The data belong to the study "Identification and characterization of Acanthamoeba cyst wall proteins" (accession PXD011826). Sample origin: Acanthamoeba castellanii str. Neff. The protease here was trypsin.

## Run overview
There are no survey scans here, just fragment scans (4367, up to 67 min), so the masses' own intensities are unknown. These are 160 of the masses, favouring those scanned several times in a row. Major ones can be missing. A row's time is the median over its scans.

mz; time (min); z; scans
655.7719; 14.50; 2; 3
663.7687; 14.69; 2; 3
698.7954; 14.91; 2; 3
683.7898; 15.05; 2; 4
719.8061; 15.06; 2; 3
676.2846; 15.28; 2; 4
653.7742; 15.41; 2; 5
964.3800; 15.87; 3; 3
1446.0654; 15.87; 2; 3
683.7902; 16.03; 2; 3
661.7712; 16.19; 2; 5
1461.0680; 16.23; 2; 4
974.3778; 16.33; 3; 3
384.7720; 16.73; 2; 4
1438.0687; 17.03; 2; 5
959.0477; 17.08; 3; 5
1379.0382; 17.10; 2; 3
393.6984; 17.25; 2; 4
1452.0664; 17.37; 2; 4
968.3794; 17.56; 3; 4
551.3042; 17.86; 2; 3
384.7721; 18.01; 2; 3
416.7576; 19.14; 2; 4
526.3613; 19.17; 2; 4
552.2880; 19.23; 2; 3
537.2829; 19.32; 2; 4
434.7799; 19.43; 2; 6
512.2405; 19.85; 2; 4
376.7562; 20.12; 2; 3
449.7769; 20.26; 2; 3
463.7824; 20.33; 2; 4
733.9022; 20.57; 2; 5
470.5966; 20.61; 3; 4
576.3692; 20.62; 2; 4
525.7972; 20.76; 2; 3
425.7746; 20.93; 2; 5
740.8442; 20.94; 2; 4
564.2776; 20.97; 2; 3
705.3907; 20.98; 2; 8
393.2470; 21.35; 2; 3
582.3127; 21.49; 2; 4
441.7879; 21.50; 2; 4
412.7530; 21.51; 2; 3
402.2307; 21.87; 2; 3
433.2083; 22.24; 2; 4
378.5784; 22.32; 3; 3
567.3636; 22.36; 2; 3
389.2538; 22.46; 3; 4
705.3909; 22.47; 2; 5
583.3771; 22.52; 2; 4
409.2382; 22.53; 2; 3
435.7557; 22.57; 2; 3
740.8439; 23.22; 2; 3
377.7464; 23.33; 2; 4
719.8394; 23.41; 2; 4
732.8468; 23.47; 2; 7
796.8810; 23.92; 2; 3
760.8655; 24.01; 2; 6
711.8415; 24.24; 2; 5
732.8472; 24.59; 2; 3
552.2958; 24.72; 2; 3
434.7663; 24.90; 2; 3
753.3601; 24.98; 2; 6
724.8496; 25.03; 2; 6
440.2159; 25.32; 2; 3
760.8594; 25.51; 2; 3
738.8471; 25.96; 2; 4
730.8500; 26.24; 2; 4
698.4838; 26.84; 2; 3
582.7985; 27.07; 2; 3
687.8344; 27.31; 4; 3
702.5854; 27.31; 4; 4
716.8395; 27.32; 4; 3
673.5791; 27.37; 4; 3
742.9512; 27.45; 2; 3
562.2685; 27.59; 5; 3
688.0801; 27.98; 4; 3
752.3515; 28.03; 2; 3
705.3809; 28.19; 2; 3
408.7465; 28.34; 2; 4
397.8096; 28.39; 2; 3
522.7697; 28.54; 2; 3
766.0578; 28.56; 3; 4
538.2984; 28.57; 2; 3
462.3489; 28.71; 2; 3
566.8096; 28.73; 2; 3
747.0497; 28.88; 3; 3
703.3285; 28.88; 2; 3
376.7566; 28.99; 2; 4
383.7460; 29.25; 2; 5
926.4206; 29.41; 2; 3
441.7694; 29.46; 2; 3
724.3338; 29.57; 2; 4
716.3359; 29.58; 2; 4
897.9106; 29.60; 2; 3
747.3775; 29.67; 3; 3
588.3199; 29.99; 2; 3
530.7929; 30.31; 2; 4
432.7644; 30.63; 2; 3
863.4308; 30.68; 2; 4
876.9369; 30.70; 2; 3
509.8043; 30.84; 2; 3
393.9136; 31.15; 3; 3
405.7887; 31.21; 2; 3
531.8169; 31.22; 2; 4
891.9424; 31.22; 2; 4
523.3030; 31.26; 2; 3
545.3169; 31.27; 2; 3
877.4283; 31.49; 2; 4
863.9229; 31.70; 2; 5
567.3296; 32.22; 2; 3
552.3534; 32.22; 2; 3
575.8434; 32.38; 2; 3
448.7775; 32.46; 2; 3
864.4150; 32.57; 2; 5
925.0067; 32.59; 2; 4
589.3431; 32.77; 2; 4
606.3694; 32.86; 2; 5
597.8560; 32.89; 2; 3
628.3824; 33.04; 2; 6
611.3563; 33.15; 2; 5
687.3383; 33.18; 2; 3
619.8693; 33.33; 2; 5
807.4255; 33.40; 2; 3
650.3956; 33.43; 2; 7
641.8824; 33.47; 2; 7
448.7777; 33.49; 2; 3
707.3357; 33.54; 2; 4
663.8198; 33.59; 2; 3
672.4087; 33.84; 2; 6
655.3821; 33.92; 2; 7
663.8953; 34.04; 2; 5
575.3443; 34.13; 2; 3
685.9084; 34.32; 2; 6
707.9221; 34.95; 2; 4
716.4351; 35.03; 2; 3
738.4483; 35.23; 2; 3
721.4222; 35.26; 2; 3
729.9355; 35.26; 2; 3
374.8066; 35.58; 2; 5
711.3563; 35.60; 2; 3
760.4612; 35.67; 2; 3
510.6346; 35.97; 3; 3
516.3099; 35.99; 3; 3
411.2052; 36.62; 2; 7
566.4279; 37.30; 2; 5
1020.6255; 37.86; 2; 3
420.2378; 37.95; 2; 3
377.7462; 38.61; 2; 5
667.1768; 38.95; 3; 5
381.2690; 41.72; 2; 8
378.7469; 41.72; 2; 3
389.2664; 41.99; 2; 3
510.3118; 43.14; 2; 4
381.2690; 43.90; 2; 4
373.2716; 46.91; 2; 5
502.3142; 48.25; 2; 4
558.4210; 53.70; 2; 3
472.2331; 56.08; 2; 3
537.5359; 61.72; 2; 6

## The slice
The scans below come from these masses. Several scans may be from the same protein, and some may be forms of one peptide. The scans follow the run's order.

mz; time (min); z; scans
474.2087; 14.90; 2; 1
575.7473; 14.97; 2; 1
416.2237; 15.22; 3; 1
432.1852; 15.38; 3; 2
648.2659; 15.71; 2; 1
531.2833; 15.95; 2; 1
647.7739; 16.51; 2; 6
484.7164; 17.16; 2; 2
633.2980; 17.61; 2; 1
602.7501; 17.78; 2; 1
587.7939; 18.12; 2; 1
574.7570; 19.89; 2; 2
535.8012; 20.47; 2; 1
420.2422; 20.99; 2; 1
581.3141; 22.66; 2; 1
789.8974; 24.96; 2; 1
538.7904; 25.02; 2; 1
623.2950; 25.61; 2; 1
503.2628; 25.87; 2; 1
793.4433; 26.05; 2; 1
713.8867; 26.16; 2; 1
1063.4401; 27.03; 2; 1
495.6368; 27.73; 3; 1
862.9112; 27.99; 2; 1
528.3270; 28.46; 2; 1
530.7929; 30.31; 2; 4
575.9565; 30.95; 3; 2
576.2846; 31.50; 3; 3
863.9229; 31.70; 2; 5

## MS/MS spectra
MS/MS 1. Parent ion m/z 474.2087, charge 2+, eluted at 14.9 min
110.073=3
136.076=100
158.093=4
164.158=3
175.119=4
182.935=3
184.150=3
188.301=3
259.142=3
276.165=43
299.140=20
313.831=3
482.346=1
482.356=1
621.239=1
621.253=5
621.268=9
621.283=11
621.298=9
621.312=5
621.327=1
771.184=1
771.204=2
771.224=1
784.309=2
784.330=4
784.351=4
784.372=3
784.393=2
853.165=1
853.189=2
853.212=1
Match: YYTEDTR [good]
Protein: Zinc finger protein (ACA1_066080, L8GXW3)
Fragment ions:
- 136.076: imm. Y
- 158.093: y1-NH3
- 175.119: y1
- 259.142: y2-NH3
- 276.165: y2
- 299.140: a2
- 621.283: y5
- 784.351: y6

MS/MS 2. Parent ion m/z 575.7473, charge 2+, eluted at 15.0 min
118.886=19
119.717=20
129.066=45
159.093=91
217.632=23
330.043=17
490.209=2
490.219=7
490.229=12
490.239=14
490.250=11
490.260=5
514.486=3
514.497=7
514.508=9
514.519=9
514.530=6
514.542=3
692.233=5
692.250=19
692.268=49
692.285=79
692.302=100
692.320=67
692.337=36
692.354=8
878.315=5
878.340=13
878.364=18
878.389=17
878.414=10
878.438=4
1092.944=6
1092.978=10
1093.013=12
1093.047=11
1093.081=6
Match: AGGSWSDNSNR [fair]
Protein: Carbohydrate binding domain cbm49 protein (ACA1_377670, L8GSU2), if the peptide is right
Fragment ions:
- 129.066: b2
- 159.093: imm. W
- 490.239: y4
- 692.302: y6
- 878.364: y7

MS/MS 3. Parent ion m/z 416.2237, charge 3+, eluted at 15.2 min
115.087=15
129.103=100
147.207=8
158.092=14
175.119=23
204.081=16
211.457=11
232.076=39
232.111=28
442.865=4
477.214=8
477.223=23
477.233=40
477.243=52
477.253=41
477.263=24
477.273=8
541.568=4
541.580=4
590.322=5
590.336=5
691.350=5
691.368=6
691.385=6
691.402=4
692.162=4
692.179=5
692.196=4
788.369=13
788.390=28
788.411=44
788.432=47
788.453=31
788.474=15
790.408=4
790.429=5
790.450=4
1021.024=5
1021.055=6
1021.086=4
Match: AC(+57.02)VKPTISQSR [firm]
Protein: Carbohydrate binding domain cbm49 protein (ACA1_379140, L8GT02)
Fragment ions:
- 158.092: y1-NH3
- 175.119: y1
- 204.081: a2
- 232.076: b2
- 477.243: y4
- 590.322: y5
- 691.368: y6
- 788.432: y7

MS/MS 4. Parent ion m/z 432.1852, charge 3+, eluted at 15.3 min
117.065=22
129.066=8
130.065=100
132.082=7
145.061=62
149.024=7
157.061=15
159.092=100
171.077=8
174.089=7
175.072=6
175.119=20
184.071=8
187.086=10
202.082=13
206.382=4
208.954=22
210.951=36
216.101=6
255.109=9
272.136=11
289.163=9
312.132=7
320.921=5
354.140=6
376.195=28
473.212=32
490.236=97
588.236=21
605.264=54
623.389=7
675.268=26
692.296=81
Match: SGAGGSWSDNSNR [firm]
Protein: Carbohydrate binding domain cbm49 protein (ACA1_377670, L8GSU2)
Fragment ions:
- 117.065: a2
- 129.066: internal GA
- 145.061: b2
- 159.092: imm. W
- 174.089: internal NS-CO
- 175.119: y1
- 184.071: internal NS-H2O
- 202.082: internal NS
- 216.101: b3
- 255.109: b4-H2O
- 272.136: y2-NH3
- 289.163: y2
- 312.132: b5-H2O
- 376.195: y3
- 473.212: y4-NH3
- 490.236: y4
- 588.236: y5-NH3
- 605.264: y5
- 675.268: y6-NH3
- 692.296: y6

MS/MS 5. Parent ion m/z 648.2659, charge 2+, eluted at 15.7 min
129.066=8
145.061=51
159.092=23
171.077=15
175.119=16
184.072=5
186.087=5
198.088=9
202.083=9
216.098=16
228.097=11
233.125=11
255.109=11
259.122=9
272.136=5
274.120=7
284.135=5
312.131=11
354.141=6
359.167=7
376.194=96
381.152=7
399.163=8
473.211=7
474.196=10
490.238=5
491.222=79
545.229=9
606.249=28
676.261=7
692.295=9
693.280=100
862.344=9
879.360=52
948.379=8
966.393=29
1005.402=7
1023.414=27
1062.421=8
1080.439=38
Relative to scan 4, the neutral mass is about 0.98 Da heavier. Recurring here: that scan's b2, b3, y1 and y3. Shifted by that mass: scan 4's y4 to 491.222, y5 to 606.249, y6 to 693.280.
Match: SGAGGSWSDN(+0.98)SNR [good]
Protein: Carbohydrate binding domain cbm49 protein (ACA1_377670, L8GSU2)
Fragment ions:
- 129.066: internal GA
- 145.061: b2
- 159.092: imm. W
- 175.119: y1
- 184.072: internal SN-H2O
- 186.087: internal GAG
- 198.088: b3-H2O
- 202.083: internal SN
- 216.098: b3
- 255.109: b4-H2O
- 272.136: y2-NH3
- 274.120: internal SW
- 312.131: b5-H2O
- 359.167: y3-NH3
- 376.194: y3
- 399.163: b6-H2O
- 473.211: y4-H2O
- 474.196: y4-NH3
- 491.222: y4
- 606.249: y5
- 676.261: y6-NH3
- 693.280: y6
- 879.360: y7
- 948.379: y8-H2O
- 966.393: y8
- 1005.402: y9-H2O
- 1023.414: y9
- 1062.421: y10-H2O
- 1080.439: y10

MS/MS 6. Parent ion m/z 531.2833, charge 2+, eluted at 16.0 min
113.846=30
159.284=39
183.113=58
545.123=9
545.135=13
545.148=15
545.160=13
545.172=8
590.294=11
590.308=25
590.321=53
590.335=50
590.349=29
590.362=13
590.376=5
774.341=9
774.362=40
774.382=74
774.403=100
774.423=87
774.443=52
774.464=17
Match: not identified

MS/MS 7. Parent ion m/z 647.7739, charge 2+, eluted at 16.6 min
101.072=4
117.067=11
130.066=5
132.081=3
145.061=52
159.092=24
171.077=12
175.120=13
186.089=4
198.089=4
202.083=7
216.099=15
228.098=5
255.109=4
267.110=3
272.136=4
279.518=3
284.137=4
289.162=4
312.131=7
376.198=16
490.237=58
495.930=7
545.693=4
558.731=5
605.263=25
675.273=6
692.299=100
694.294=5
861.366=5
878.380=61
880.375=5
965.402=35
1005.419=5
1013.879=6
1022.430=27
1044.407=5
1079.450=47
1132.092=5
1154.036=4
Same neutral mass as scan 4, in a different charge state. Shared peaks include scan 4's b2, b3, y1, y2, y3, y4, y5 and y6.
Match: SGAGGSWSDNSNR [firm]
Protein: Carbohydrate binding domain cbm49 protein (ACA1_377670, L8GSU2)
Fragment ions:
- 117.067: a2
- 145.061: b2
- 159.092: imm. W
- 175.120: y1
- 186.089: internal GAG
- 198.089: b3-H2O
- 202.083: internal NS
- 216.099: b3
- 255.109: b4-H2O
- 272.136: y2-NH3
- 289.162: y2
- 312.131: b5-H2O
- 376.198: y3
- 490.237: y4
- 605.263: y5
- 675.273: y6-NH3
- 692.299: y6
- 861.366: y7-NH3
- 878.380: y7
- 965.402: y8
- 1005.419: y9-NH3
- 1022.430: y9
- 1079.450: y10

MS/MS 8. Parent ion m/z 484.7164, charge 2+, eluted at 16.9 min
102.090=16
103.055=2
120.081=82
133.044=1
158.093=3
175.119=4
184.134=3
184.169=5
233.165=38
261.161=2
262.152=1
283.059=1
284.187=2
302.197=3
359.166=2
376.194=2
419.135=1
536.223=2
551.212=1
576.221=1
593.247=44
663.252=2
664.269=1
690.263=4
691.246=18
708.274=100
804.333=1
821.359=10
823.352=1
Match: FLN(+0.98)GC(+57.02)NSR [firm]
Protein: Twinarginine translocation pathway protein, putative (ACA1_068450, L8HFQ2)
Fragment ions:
- 120.081: imm. F
- 133.044: imm. C(cam)
- 158.093: y1-NH3
- 175.119: y1
- 233.165: a2
- 261.161: b2
- 262.152: y2
- 359.166: b3-NH3
- 376.194: y3
- 419.135: internal GC(+57.02)NS
- 536.223: y4
- 576.221: b5-NH3
- 593.247: b5
- 690.263: b6-NH3
- 691.246: y6-NH3
- 708.274: y6
- 804.333: y7-NH3
- 821.359: y7

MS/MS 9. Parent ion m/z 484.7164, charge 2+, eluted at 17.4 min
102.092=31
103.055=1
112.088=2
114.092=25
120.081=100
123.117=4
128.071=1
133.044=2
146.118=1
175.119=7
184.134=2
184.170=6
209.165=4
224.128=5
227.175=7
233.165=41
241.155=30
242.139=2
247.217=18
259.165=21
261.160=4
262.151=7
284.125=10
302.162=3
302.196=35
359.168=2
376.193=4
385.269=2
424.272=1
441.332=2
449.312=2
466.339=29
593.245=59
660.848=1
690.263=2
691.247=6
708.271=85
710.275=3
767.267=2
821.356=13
Same precursor as scan 8. The peaks in common include scan 8's b2, b5, y1, y2, y6 and y7.
Match: FLN(+0.98)GC(+57.02)NSR [firm]
Protein: Twinarginine translocation pathway protein, putative (ACA1_068450, L8HFQ2)
Fragment ions:
- 112.088: imm. R-NH3
- 120.081: imm. F
- 133.044: imm. C(cam)
- 175.119: y1
- 233.165: a2
- 261.160: b2
- 262.151: y2
- 359.168: y3-NH3
- 376.193: b3
- 593.245: b5
- 690.263: b6-NH3
- 691.247: y6-NH3
- 708.271: y6
- 821.356: y7

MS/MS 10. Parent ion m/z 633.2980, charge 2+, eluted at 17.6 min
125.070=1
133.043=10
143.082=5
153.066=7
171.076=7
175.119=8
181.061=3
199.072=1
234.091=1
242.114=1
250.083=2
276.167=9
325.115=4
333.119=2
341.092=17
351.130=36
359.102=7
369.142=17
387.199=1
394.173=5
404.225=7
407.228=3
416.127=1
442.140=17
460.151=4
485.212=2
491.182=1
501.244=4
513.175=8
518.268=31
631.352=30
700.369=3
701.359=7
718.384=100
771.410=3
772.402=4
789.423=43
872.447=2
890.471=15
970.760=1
Match: QSC(+57.02)TASLNQTR [firm]
Protein: Carbohydrate binding domain cbm49 protein (ACA1_377670, L8GSU2)
Fragment ions:
- 133.043: imm. C(cam)
- 175.119: y1
- 199.072: b2-NH3
- 276.167: y2
- 359.102: b3-NH3
- 387.199: y3-NH3
- 404.225: y3
- 460.151: b4-NH3
- 501.244: y4-NH3
- 518.268: y4
- 631.352: y5
- 700.369: y6-H2O
- 701.359: y6-NH3
- 718.384: y6
- 771.410: y7-H2O
- 772.402: y7-NH3
- 789.423: y7
- 890.471: y8

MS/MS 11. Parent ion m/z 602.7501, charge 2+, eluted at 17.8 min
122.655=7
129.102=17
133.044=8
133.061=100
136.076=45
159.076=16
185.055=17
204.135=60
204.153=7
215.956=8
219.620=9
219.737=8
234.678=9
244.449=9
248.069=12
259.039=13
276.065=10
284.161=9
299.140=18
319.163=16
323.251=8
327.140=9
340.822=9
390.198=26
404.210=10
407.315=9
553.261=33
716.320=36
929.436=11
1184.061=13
Match: DC(+57.02)GGVYYADGK [firm]
Protein: a variant or close relative of Uncharacterized protein (ACA1_374130, L8GJH8)
Fragment ions:
- 129.102: y1-H2O
- 133.044: imm. C(cam)
- 136.076: imm. Y
- 204.135: y2
- 248.069: a2
- 276.065: b2
- 319.163: y3
- 390.198: y4
- 553.261: y5
- 716.320: y6
- 929.436: y9

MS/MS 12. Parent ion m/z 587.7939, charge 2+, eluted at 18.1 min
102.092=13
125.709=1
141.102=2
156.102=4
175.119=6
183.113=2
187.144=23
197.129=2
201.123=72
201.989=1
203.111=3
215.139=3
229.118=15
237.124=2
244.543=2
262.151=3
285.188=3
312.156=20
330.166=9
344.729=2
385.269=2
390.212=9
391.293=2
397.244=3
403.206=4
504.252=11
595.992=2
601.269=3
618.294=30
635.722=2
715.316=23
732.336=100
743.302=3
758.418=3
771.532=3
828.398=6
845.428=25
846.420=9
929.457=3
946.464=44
Match: DITLNNNGASR [firm]
Protein: Carbohydrate binding domain cbm49 protein (ACA1_377670, L8GSU2)
Fragment ions:
- 175.119: y1
- 187.144: internal IT-CO
- 197.129: internal IT-H2O
- 201.123: a2
- 215.139: internal IT
- 229.118: b2
- 262.151: y2
- 312.156: b3-H2O
- 330.166: b3
- 390.212: y4
- 504.252: y5
- 601.269: y6-NH3
- 618.294: y6
- 715.316: y7-NH3
- 732.336: y7
- 828.398: y8-NH3
- 845.428: y8
- 946.464: y9

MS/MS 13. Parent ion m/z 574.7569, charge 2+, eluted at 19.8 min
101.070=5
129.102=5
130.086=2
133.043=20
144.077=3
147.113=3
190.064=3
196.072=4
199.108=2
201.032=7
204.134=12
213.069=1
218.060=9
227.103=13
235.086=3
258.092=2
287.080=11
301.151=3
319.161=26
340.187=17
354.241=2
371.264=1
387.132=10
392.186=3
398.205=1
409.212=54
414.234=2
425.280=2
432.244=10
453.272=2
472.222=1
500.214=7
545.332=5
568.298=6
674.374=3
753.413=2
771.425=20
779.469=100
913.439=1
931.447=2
Match: GC(+57.02)C(+57.02)PELIN(+0.98)GK [firm]
Protein: Uncharacterized protein (ACA1_116860, L8H641)
Fragment ions:
- 129.102: y1-H2O
- 130.086: y1-NH3
- 133.043: imm. C(cam)
- 147.113: y1
- 190.064: a2
- 204.134: y2
- 218.060: b2
- 301.151: y3-H2O
- 319.161: y3
- 340.187: internal PEL
- 387.132: internal C(+57.02)PE
- 414.234: y4-H2O
- 432.244: y4
- 453.272: internal PELI
- 500.214: internal C(+57.02)PEL
- 545.332: y5
- 568.298: internal PELIN(+0.98)
- 674.374: y6
- 753.413: y7-H2O
- 771.425: y7
- 913.439: y8-H2O
- 931.447: y8

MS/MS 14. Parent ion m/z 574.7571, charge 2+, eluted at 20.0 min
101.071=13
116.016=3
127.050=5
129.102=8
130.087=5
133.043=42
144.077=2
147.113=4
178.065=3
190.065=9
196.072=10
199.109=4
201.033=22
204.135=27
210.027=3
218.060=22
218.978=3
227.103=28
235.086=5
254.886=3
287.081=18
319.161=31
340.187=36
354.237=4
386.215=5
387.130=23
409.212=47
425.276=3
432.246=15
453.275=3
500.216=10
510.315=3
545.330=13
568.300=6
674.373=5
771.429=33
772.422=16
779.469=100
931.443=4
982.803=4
Same precursor as scan 13 and at about the same time. Recurring here: scan 13's b2, y1, y2, y3, y4, y5, y6 and y7.
Match: GC(+57.02)C(+57.02)PELIN(+0.98)GK [firm]
Protein: Uncharacterized protein (ACA1_116860, L8H641)
Fragment ions:
- 129.102: y1-H2O
- 130.087: y1-NH3
- 133.043: imm. C(cam)
- 147.113: y1
- 190.065: a2
- 204.135: y2
- 218.060: b2
- 319.161: y3
- 340.187: internal PEL
- 386.215: y7++
- 432.246: y4
- 453.275: internal PELI
- 500.216: internal C(+57.02)PEL
- 545.330: y5
- 568.300: internal PELIN(+0.98)
- 674.373: y6
- 771.429: y7

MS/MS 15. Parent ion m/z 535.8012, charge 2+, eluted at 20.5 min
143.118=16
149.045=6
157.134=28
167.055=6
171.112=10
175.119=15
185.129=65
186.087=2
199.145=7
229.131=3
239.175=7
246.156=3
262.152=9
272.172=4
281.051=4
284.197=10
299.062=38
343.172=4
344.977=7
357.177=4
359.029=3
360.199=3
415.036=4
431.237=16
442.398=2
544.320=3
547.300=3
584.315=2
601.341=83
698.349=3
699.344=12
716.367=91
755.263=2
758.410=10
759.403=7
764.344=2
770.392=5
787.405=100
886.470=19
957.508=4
Match: LAVAN(+0.98)GIANAR [firm]
Protein: DUF541 domain-containing protein (ACA1_188530, L8GSC8)
Fragment ions:
- 143.118: internal AV-CO
- 157.134: a2
- 171.112: internal AV
- 175.119: y1
- 185.129: b2
- 186.087: internal AN
- 229.131: y2-NH3
- 246.156: y2
- 284.197: b3
- 343.172: y3-NH3
- 357.177: internal AVAN(+0.98)
- 360.199: y3
- 431.237: y4
- 544.320: y5
- 584.315: y6-NH3
- 601.341: y6
- 699.344: y7-NH3
- 716.367: y7
- 787.405: y8
- 886.470: y9
- 957.508: y10

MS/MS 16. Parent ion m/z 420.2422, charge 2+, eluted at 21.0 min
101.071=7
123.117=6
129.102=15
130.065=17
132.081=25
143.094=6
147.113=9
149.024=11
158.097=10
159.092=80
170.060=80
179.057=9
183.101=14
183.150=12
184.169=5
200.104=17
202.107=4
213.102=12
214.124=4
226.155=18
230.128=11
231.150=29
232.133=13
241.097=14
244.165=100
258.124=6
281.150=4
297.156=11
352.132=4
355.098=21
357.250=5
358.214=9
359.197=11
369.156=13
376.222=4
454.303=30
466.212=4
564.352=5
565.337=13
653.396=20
Match: WAQPLPK [firm]
Protein: Twinarginine translocation pathway protein, putative (ACA1_068450, L8HFQ2)
Fragment ions:
- 101.071: imm. Q
- 129.102: y1-H2O
- 147.113: y1
- 159.092: imm. W
- 200.104: internal AQ
- 226.155: y2-H2O
- 230.128: a2
- 244.165: y2
- 258.124: b2
- 297.156: internal AQP
- 357.250: y3
- 369.156: b3-NH3
- 454.303: y4
- 466.212: b4-NH3
- 565.337: y5-NH3
- 653.396: y6

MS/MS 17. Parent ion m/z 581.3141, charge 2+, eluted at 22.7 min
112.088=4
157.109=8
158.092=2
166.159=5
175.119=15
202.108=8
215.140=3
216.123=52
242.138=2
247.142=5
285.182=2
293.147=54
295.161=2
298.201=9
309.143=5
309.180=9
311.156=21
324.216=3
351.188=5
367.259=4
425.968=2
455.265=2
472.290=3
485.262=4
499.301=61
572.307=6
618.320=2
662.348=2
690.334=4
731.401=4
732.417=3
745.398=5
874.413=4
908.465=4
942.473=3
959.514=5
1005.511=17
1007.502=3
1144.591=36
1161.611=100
Match: RPYC(+57.02)IPSLR [good]
Protein: Twinarginine translocation pathway protein, putative (ACA1_068450, L8HFQ2)
Fragment ions:
- 112.088: imm. R-NH3
- 157.109: y1-H2O
- 158.092: y1-NH3
- 175.119: y1
- 455.265: y4-NH3
- 472.290: y4
- 485.262: b8-H2O++
- 572.307: parent-H2O++
- 690.334: b5
- 745.398: y6
- 874.413: b7
- 908.465: y7
- 1005.511: y8
- 1161.611: parent

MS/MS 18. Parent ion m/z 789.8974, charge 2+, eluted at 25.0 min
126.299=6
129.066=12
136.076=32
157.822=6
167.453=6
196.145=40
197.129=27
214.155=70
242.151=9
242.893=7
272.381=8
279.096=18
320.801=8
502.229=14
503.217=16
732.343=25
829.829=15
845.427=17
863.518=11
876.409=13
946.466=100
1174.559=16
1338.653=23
Compared with scan 12, this peptide measures about 404.21 Da heavier. Recurring here: scan 12's y7, y8 and y9.
Match: QIYDITLNNNGASR [good]
Protein: Carbohydrate binding domain cbm49 protein (ACA1_377670, L8GSU2)
Fragment ions:
- 129.066: internal GA
- 136.076: imm. Y
- 214.155: a2
- 242.151: b2
- 502.229: b4-H2O
- 503.217: b4-NH3
- 732.343: y7
- 845.427: y8
- 946.466: y9

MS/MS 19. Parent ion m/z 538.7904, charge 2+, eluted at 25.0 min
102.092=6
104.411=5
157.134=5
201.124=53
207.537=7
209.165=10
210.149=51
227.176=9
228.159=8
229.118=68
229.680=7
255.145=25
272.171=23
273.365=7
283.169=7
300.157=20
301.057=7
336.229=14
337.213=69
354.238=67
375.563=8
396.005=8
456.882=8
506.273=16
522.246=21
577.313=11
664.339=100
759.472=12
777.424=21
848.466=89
Match: DLALSPTGRF [good]
Protein: GAR domain-containing protein (ACA1_158000, L8HCF8)
Fragment ions:
- 201.124: a2
- 229.118: b2
- 300.157: b3
- 577.313: y5
- 664.339: y6
- 777.424: y7
- 848.466: y8

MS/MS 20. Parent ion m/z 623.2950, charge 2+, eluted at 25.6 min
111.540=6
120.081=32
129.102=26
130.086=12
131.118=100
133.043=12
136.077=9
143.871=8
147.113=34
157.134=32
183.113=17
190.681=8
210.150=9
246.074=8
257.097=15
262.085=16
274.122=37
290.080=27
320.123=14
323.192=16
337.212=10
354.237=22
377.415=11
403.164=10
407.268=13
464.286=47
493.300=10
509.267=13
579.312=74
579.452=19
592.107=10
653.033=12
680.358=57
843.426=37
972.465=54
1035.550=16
Match: LC(+57.02)EYTN(+0.98)GFLK [firm]
Protein: Uncharacterized protein (ACA1_255540, L8HCG5)
Fragment ions:
- 120.081: imm. F
- 129.102: y1-H2O
- 130.086: y1-NH3
- 133.043: imm. C(cam)
- 136.077: imm. Y
- 147.113: y1
- 262.085: internal C(+57.02)E-CO
- 274.122: b2
- 290.080: internal C(+57.02)E
- 320.123: internal N(+0.98)GF
- 403.164: b3
- 407.268: y3
- 464.286: y4
- 579.312: y5
- 680.358: y6
- 843.426: y7
- 972.465: y8

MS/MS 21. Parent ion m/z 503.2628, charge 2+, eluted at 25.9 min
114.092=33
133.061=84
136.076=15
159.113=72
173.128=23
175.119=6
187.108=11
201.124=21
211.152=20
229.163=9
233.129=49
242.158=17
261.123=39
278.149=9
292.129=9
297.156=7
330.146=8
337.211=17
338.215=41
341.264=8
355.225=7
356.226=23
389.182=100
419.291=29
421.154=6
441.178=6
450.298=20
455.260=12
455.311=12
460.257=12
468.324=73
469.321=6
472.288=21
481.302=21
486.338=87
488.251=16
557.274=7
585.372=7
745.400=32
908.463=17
Relative to scan 17, this peptide measures about 156.10 Da lighter. Recurring here: scan 17's y1, y4, y6 and y7.
Match: PYC(+57.02)IPSLR [firm]
Protein: Twinarginine translocation pathway protein, putative (ACA1_068450, L8HFQ2)
Fragment ions:
- 136.076: imm. Y
- 175.119: y1
- 233.129: a2
- 261.123: b2
- 421.154: b3
- 455.260: y4-NH3
- 472.288: y4
- 585.372: y5
- 745.400: y6
- 908.463: y7

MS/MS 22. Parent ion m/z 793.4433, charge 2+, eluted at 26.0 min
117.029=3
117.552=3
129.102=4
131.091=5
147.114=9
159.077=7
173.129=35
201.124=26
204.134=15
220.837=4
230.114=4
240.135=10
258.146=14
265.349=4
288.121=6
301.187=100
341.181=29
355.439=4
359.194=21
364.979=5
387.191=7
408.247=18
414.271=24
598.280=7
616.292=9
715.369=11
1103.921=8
Match: TVTGVTGAVSAEVIPGK [good]
Protein: Uncharacterized protein (ACA1_071420, L8HEB2)
Fragment ions:
- 129.102: y1-H2O
- 147.114: y1
- 159.077: internal TG
- 173.129: a2
- 201.124: b2
- 204.134: y2
- 230.114: internal TGA
- 240.135: internal VTG-H2O
- 258.146: internal VTG
- 288.121: internal SAE
- 301.187: y3
- 341.181: b4-H2O
- 359.194: b4
- 387.191: internal VSAE
- 414.271: y4

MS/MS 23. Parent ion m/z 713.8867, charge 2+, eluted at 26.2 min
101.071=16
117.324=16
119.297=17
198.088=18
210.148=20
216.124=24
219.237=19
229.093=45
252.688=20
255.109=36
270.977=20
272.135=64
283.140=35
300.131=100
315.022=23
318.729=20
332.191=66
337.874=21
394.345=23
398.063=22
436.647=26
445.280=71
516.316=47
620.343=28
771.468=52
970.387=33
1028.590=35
Match: GGGGAVQEAALALGQK [good]
Protein: Uncharacterized protein (ACA1_257020, L8GFP7)
Fragment ions:
- 101.071: imm. Q
- 229.093: b4
- 272.135: a5
- 300.131: b5
- 332.191: y3
- 445.280: y4
- 516.316: y5
- 771.468: y8
- 1028.590: y10

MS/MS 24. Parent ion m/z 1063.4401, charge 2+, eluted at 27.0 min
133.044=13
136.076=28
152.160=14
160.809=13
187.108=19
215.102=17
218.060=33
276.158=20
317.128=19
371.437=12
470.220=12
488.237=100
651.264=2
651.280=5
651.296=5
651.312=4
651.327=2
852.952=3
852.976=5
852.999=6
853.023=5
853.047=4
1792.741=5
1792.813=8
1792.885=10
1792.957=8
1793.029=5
Match: DVGC(+57.02)GVYYADGNGFYPDEK [tentative]
Protein: Uncharacterized protein (ACA1_116860, L8H641), if the peptide is right
Fragment ions:
- 133.044: imm. C(cam)
- 136.076: imm. Y
- 187.108: a2
- 215.102: b2
- 218.060: internal GC(+57.02)
- 276.158: y2
- 317.128: internal VGC(+57.02)
- 470.220: y4-H2O
- 488.237: y4
- 651.296: y5

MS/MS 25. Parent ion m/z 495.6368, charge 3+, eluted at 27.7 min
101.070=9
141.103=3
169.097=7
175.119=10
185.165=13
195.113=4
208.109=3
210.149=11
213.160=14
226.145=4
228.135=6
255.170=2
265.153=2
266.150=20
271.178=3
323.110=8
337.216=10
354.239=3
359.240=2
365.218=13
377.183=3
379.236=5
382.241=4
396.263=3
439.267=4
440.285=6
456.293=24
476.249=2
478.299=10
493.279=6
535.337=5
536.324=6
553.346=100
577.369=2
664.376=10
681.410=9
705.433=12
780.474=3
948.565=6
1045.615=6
Match: IVVQPPAVQPPALR [firm]
Protein: Uncharacterized protein (ACA1_071420, L8HEB2)
Fragment ions:
- 101.070: imm. Q
- 141.103: internal PA-CO
- 169.097: internal PA
- 175.119: y1
- 185.165: a2
- 195.113: internal PP
- 213.160: b2
- 228.135: internal VQ
- 266.150: internal PPA
- 271.178: y2-NH3
- 359.240: y3
- 365.218: internal PPAV
- 379.236: internal PPAL
- 439.267: y4-NH3
- 440.285: b4
- 456.293: y4
- 493.279: internal PPAVQ
- 536.324: y5-NH3
- 553.346: y5
- 664.376: y6-NH3
- 681.410: y6
- 705.433: b7
- 780.474: y7
- 948.565: y9
- 1045.615: y10

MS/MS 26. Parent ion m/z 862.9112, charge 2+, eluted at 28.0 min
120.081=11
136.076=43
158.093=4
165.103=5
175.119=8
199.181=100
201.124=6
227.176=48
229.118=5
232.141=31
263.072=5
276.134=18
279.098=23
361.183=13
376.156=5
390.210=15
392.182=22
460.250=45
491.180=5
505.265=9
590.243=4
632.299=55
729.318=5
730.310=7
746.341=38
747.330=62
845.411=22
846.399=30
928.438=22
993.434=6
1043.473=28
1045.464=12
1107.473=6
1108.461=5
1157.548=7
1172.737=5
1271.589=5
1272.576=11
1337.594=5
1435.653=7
Match: LIYDLDM(+15.99)VNGDVEGR [firm]
Protein: Choice-of-anchor A domain-containing protein (ACA1_164810, L8GRM4)
Fragment ions:
- 136.076: imm. Y
- 158.093: y1-NH3
- 175.119: y1
- 199.181: a2
- 201.124: internal DL-CO
- 227.176: b2
- 229.118: internal DL
- 232.141: y2
- 263.072: internal DM(+15.99)
- 279.098: internal YD
- 361.183: y3
- 376.156: internal LDM(+15.99)
- 392.182: internal IYD
- 460.250: y4
- 491.180: internal DLDM(+15.99)
- 505.265: b4
- 632.299: y6
- 729.318: y7-NH3
- 746.341: y7
- 845.411: y8
- 1043.473: y10-CH4SO
- 1107.473: y10
- 1271.589: y12-CH4SO

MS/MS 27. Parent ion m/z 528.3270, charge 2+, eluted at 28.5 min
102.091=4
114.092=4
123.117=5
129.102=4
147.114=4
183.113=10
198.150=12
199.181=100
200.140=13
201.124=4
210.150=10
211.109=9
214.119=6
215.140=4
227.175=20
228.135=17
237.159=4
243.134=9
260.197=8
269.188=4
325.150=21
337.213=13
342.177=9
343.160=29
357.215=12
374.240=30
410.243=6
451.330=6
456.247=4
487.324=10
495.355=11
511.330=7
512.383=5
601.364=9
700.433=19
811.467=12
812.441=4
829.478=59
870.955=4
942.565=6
Match: IIEVNINLK [firm]
Protein: Uncharacterized protein (ACA1_172040, L8HGH2)
Fragment ions:
- 129.102: y1-H2O
- 147.114: y1
- 199.181: a2
- 200.140: internal NI-CO
- 214.119: internal VN
- 215.140: internal IE-CO
- 227.175: b2
- 228.135: internal NI
- 243.134: internal IE
- 260.197: y2
- 325.150: internal EVN-H2O
- 342.177: internal NIN
- 343.160: internal EVN
- 357.215: y3-NH3
- 374.240: y3
- 456.247: internal IEVN
- 487.324: y4
- 601.364: y5
- 700.433: y6
- 811.467: y7-H2O
- 829.478: y7
- 942.565: y8

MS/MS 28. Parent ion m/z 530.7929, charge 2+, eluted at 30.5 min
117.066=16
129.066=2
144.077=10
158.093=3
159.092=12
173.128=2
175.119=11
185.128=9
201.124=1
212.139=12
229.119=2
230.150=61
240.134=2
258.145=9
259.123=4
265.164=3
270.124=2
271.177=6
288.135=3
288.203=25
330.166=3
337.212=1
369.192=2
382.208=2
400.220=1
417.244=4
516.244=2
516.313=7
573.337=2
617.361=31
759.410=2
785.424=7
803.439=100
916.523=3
Match: EKWDIITR [good]
Protein: RNA helicase (ACA1_060220, L8GWB5)
Fragment ions:
- 158.093: y1-NH3
- 159.092: imm. W
- 175.119: y1
- 201.124: internal DI-CO
- 229.119: internal DI
- 230.150: a2
- 240.134: b2-H2O
- 258.145: b2
- 617.361: y5
- 785.424: b6
- 803.439: y6

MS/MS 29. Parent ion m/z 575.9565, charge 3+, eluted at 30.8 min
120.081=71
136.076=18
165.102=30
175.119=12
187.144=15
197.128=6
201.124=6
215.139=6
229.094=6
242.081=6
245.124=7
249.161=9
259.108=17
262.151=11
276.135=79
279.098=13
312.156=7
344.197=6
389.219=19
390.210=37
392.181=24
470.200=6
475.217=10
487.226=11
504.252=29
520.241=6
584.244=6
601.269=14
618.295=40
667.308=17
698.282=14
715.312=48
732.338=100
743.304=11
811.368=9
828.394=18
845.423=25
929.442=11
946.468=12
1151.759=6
Relative to scan 18, this peptide measures about 147.07 Da heavier. Shared peaks include that scan's y7, y8 and y9. Moved by the same mass: that scan's b2 to 389.219 (b3 here).
Match: FQIYDITLNNNGASR [firm]
Protein: Carbohydrate binding domain cbm49 protein (ACA1_377670, L8GSU2)
Fragment ions:
- 120.081: imm. F
- 136.076: imm. Y
- 175.119: y1
- 187.144: internal IT-CO
- 197.128: internal IT-H2O
- 215.139: internal IT
- 229.094: internal NN
- 245.124: y2-NH3
- 259.108: b2-NH3
- 262.151: y2
- 276.135: b2
- 279.098: internal YD
- 389.219: b3
- 390.210: y4
- 392.181: internal IYD
- 487.226: y5-NH3
- 504.252: y5
- 520.241: internal QIYD
- 601.269: y6-NH3
- 618.295: y6
- 667.308: b5
- 715.312: y7-NH3
- 732.338: y7
- 828.394: y8-NH3
- 845.423: y8
- 929.442: y9-NH3
- 946.468: y9

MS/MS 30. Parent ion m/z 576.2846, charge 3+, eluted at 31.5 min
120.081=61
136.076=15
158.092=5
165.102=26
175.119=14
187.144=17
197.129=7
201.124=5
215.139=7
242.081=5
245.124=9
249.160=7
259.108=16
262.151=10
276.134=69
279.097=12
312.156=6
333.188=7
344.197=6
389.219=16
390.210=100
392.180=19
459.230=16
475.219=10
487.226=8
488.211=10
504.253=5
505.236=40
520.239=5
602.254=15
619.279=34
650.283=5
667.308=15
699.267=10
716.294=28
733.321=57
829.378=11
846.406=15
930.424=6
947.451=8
Compared with scan 29, this peptide measures about 0.98 Da heavier. Shared peaks include that scan's b2, b3, b5, y1, y2 and y4. Moved by the same mass: that scan's y5 to 505.236, y6 to 619.279, y7 to 733.321, y8 to 846.406, y9 to 947.451.
Match: FQIYDITLNNN(+0.98)GASR [good]
Protein: Carbohydrate binding domain cbm49 protein (ACA1_377670, L8GSU2)
Fragment ions:
- 120.081: imm. F
- 136.076: imm. Y
- 158.092: y1-NH3
- 175.119: y1
- 187.144: internal IT-CO
- 197.129: internal IT-H2O
- 215.139: internal IT
- 245.124: y2-NH3
- 259.108: b2-NH3
- 262.151: y2
- 276.134: b2
- 279.097: internal YD
- 333.188: y3
- 389.219: b3
- 390.210: y4
- 392.180: internal IYD
- 487.226: y5-H2O
- 488.211: y5-NH3
- 505.236: y5
- 520.239: internal QIYD
- 602.254: y6-NH3
- 619.279: y6
- 650.283: b5-NH3
- 667.308: b5
- 716.294: y7-NH3
- 733.321: y7
- 829.378: y8-NH3
- 846.406: y8
- 930.424: y9-NH3
- 947.451: y9

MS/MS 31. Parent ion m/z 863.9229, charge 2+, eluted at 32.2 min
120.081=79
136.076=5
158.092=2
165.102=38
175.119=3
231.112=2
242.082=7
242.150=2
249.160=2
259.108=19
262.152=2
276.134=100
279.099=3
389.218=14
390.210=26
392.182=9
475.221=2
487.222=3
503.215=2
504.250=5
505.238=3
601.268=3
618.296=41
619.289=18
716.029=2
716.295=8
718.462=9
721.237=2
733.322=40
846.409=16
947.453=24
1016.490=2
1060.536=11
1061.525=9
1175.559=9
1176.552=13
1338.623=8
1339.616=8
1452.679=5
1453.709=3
Same neutral mass as scan 30, at another charge. A modification may sit on another residue here, which would move the fragments between the two sites. The peaks in common include scan 30's b2, b3, y1, y2, y4, y7, y8 and y9.
Match: FQIYDITLN(+0.98)NNGASR [fair]; alternatively FQIYDITLNNN(+0.98)GASR [speculative]; alternatively FQIYDITLNN(+0.98)NGASR [speculative]
Protein: Carbohydrate binding domain cbm49 protein (ACA1_377670, L8GSU2)
Fragment ions, assuming the first:
- 120.081: imm. F
- 136.076: imm. Y
- 158.092: y1-NH3
- 175.119: y1
- 242.150: internal QI
- 259.108: b2-NH3
- 262.152: y2
- 276.134: b2
- 279.099: internal YD
- 389.218: b3
- 390.210: y4
- 392.182: internal IYD
- 487.222: y5-NH3
- 504.250: y5
- 601.268: y6-NH3
- 618.296: y6
- 716.295: y7-NH3
- 733.322: y7
- 846.409: y8
- 947.453: y9
- 1060.536: y10
- 1175.559: y11
- 1176.552: y11 13C
- 1338.623: y12
- 1339.616: y12 13C

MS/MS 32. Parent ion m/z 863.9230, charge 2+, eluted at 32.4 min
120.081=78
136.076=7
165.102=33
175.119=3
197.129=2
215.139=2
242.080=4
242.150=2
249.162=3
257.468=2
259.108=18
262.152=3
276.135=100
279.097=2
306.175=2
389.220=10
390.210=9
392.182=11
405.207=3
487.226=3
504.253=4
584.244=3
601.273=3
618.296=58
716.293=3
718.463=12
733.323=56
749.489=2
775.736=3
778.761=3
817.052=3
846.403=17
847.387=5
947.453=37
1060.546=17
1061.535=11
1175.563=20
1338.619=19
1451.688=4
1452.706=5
The same neutral mass as scan 30, in a different charge state. A modification may sit on another residue here, which would move the fragments between the two sites. Recurring here: that scan's b2, b3, y1, y2, y4, y7, y8 and y9.
Match: FQIYDITLN(+0.98)NNGASR [firm]
Protein: Carbohydrate binding domain cbm49 protein (ACA1_377670, L8GSU2)
Fragment ions:
- 120.081: imm. F
- 136.076: imm. Y
- 175.119: y1
- 197.129: internal IT-H2O
- 215.139: internal IT
- 242.150: internal QI
- 259.108: b2-NH3
- 262.152: y2
- 276.135: b2
- 279.097: internal YD
- 389.220: b3
- 390.210: y4
- 392.182: internal IYD
- 487.226: y5-NH3
- 504.253: y5
- 601.273: y6-NH3
- 618.296: y6
- 716.293: y7-NH3
- 733.323: y7
- 846.403: y8
- 947.453: y9
- 1060.546: y10
- 1175.563: y11
- 1338.619: y12

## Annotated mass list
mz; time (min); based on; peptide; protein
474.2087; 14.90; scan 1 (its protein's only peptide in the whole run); YYTEDTR; Zinc finger protein (L8GXW3) (rests on one peptide)
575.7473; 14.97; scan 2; AGGSWSDNSNR (uncertain); Carbohydrate binding domain cbm49 protein (L8GSU2), if the peptide is right
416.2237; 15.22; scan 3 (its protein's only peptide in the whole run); AC(+57.02)VKPTISQSR; Carbohydrate binding domain cbm49 protein (L8GT02) (rests on one peptide)
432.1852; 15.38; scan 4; SGAGGSWSDNSNR; Carbohydrate binding domain cbm49 protein (L8GSU2)
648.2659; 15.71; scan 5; SGAGGSWSDN(+0.98)SNR; Carbohydrate binding domain cbm49 protein (L8GSU2)
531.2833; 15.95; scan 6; unlabelled; -
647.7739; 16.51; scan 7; SGAGGSWSDNSNR; Carbohydrate binding domain cbm49 protein (L8GSU2)
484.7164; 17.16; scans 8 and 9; FLN(+0.98)GC(+57.02)NSR; Twinarginine translocation pathway protein, putative (L8HFQ2)
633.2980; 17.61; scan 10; QSC(+57.02)TASLNQTR; Carbohydrate binding domain cbm49 protein (L8GSU2)
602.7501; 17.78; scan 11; DC(+57.02)GGVYYADGK; a variant or close relative of Uncharacterized protein (L8GJH8)
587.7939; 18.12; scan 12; DITLNNNGASR; Carbohydrate binding domain cbm49 protein (L8GSU2)
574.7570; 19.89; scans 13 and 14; GC(+57.02)C(+57.02)PELIN(+0.98)GK; Uncharacterized protein (L8H641)
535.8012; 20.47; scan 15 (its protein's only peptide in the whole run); LAVAN(+0.98)GIANAR; DUF541 domain-containing protein (L8GSC8) (rests on one peptide)
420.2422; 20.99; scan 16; WAQPLPK; Twinarginine translocation pathway protein, putative (L8HFQ2)
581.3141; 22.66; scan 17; RPYC(+57.02)IPSLR; Twinarginine translocation pathway protein, putative (L8HFQ2)
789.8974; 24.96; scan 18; QIYDITLNNNGASR; Carbohydrate binding domain cbm49 protein (L8GSU2)
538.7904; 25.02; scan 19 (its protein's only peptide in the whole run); DLALSPTGRF; GAR domain-containing protein (L8HCF8) (rests on one peptide)
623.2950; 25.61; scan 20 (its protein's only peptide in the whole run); LC(+57.02)EYTN(+0.98)GFLK; Uncharacterized protein (L8HCG5) (rests on one peptide)
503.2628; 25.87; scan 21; PYC(+57.02)IPSLR; Twinarginine translocation pathway protein, putative (L8HFQ2)
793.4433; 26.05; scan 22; TVTGVTGAVSAEVIPGK; Uncharacterized protein (L8HEB2)
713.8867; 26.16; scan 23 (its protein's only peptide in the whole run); GGGGAVQEAALALGQK; Uncharacterized protein (L8GFP7) (rests on one peptide)
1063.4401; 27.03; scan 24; DVGC(+57.02)GVYYADGNGFYPDEK (uncertain); Uncharacterized protein (L8H641), if the peptide is right
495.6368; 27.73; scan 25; IVVQPPAVQPPALR; Uncharacterized protein (L8HEB2)
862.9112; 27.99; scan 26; LIYDLDM(+15.99)VNGDVEGR; Choice-of-anchor A domain-containing protein (L8GRM4)
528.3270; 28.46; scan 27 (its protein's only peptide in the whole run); IIEVNINLK; Uncharacterized protein (L8HGH2) (rests on one peptide)
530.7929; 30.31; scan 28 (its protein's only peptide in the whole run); EKWDIITR; RNA helicase (L8GWB5) (rests on one peptide)
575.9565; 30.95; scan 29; FQIYDITLNNNGASR; Carbohydrate binding domain cbm49 protein (L8GSU2)
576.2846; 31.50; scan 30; FQIYDITLNNN(+0.98)GASR; Carbohydrate binding domain cbm49 protein (L8GSU2)
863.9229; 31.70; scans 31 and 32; FQIYDITLN(+0.98)NNGASR; Carbohydrate binding domain cbm49 protein (L8GSU2)

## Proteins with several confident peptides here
- Scans 4, 5, 7, 10, 12, 18, 29, 30, 31 and 32: 5 peptides of Carbohydrate binding domain cbm49 protein (ACA1_377670, L8GSU2). These scans cover residues 21-31 and 181-208 of its 280 residues. Scan 2 may belong here too.
- Scans 8, 9, 16, 17 and 21: 4 peptides of Twinarginine translocation pathway protein, putative (ACA1_068450, L8HFQ2). These scans cover residues 34-40, 262-269 and 360-368 of its 588 residues.
- Scans 22 and 25: 2 peptides of Uncharacterized protein (ACA1_071420, L8HEB2). These scans cover residues 38-68 of its 272 residues.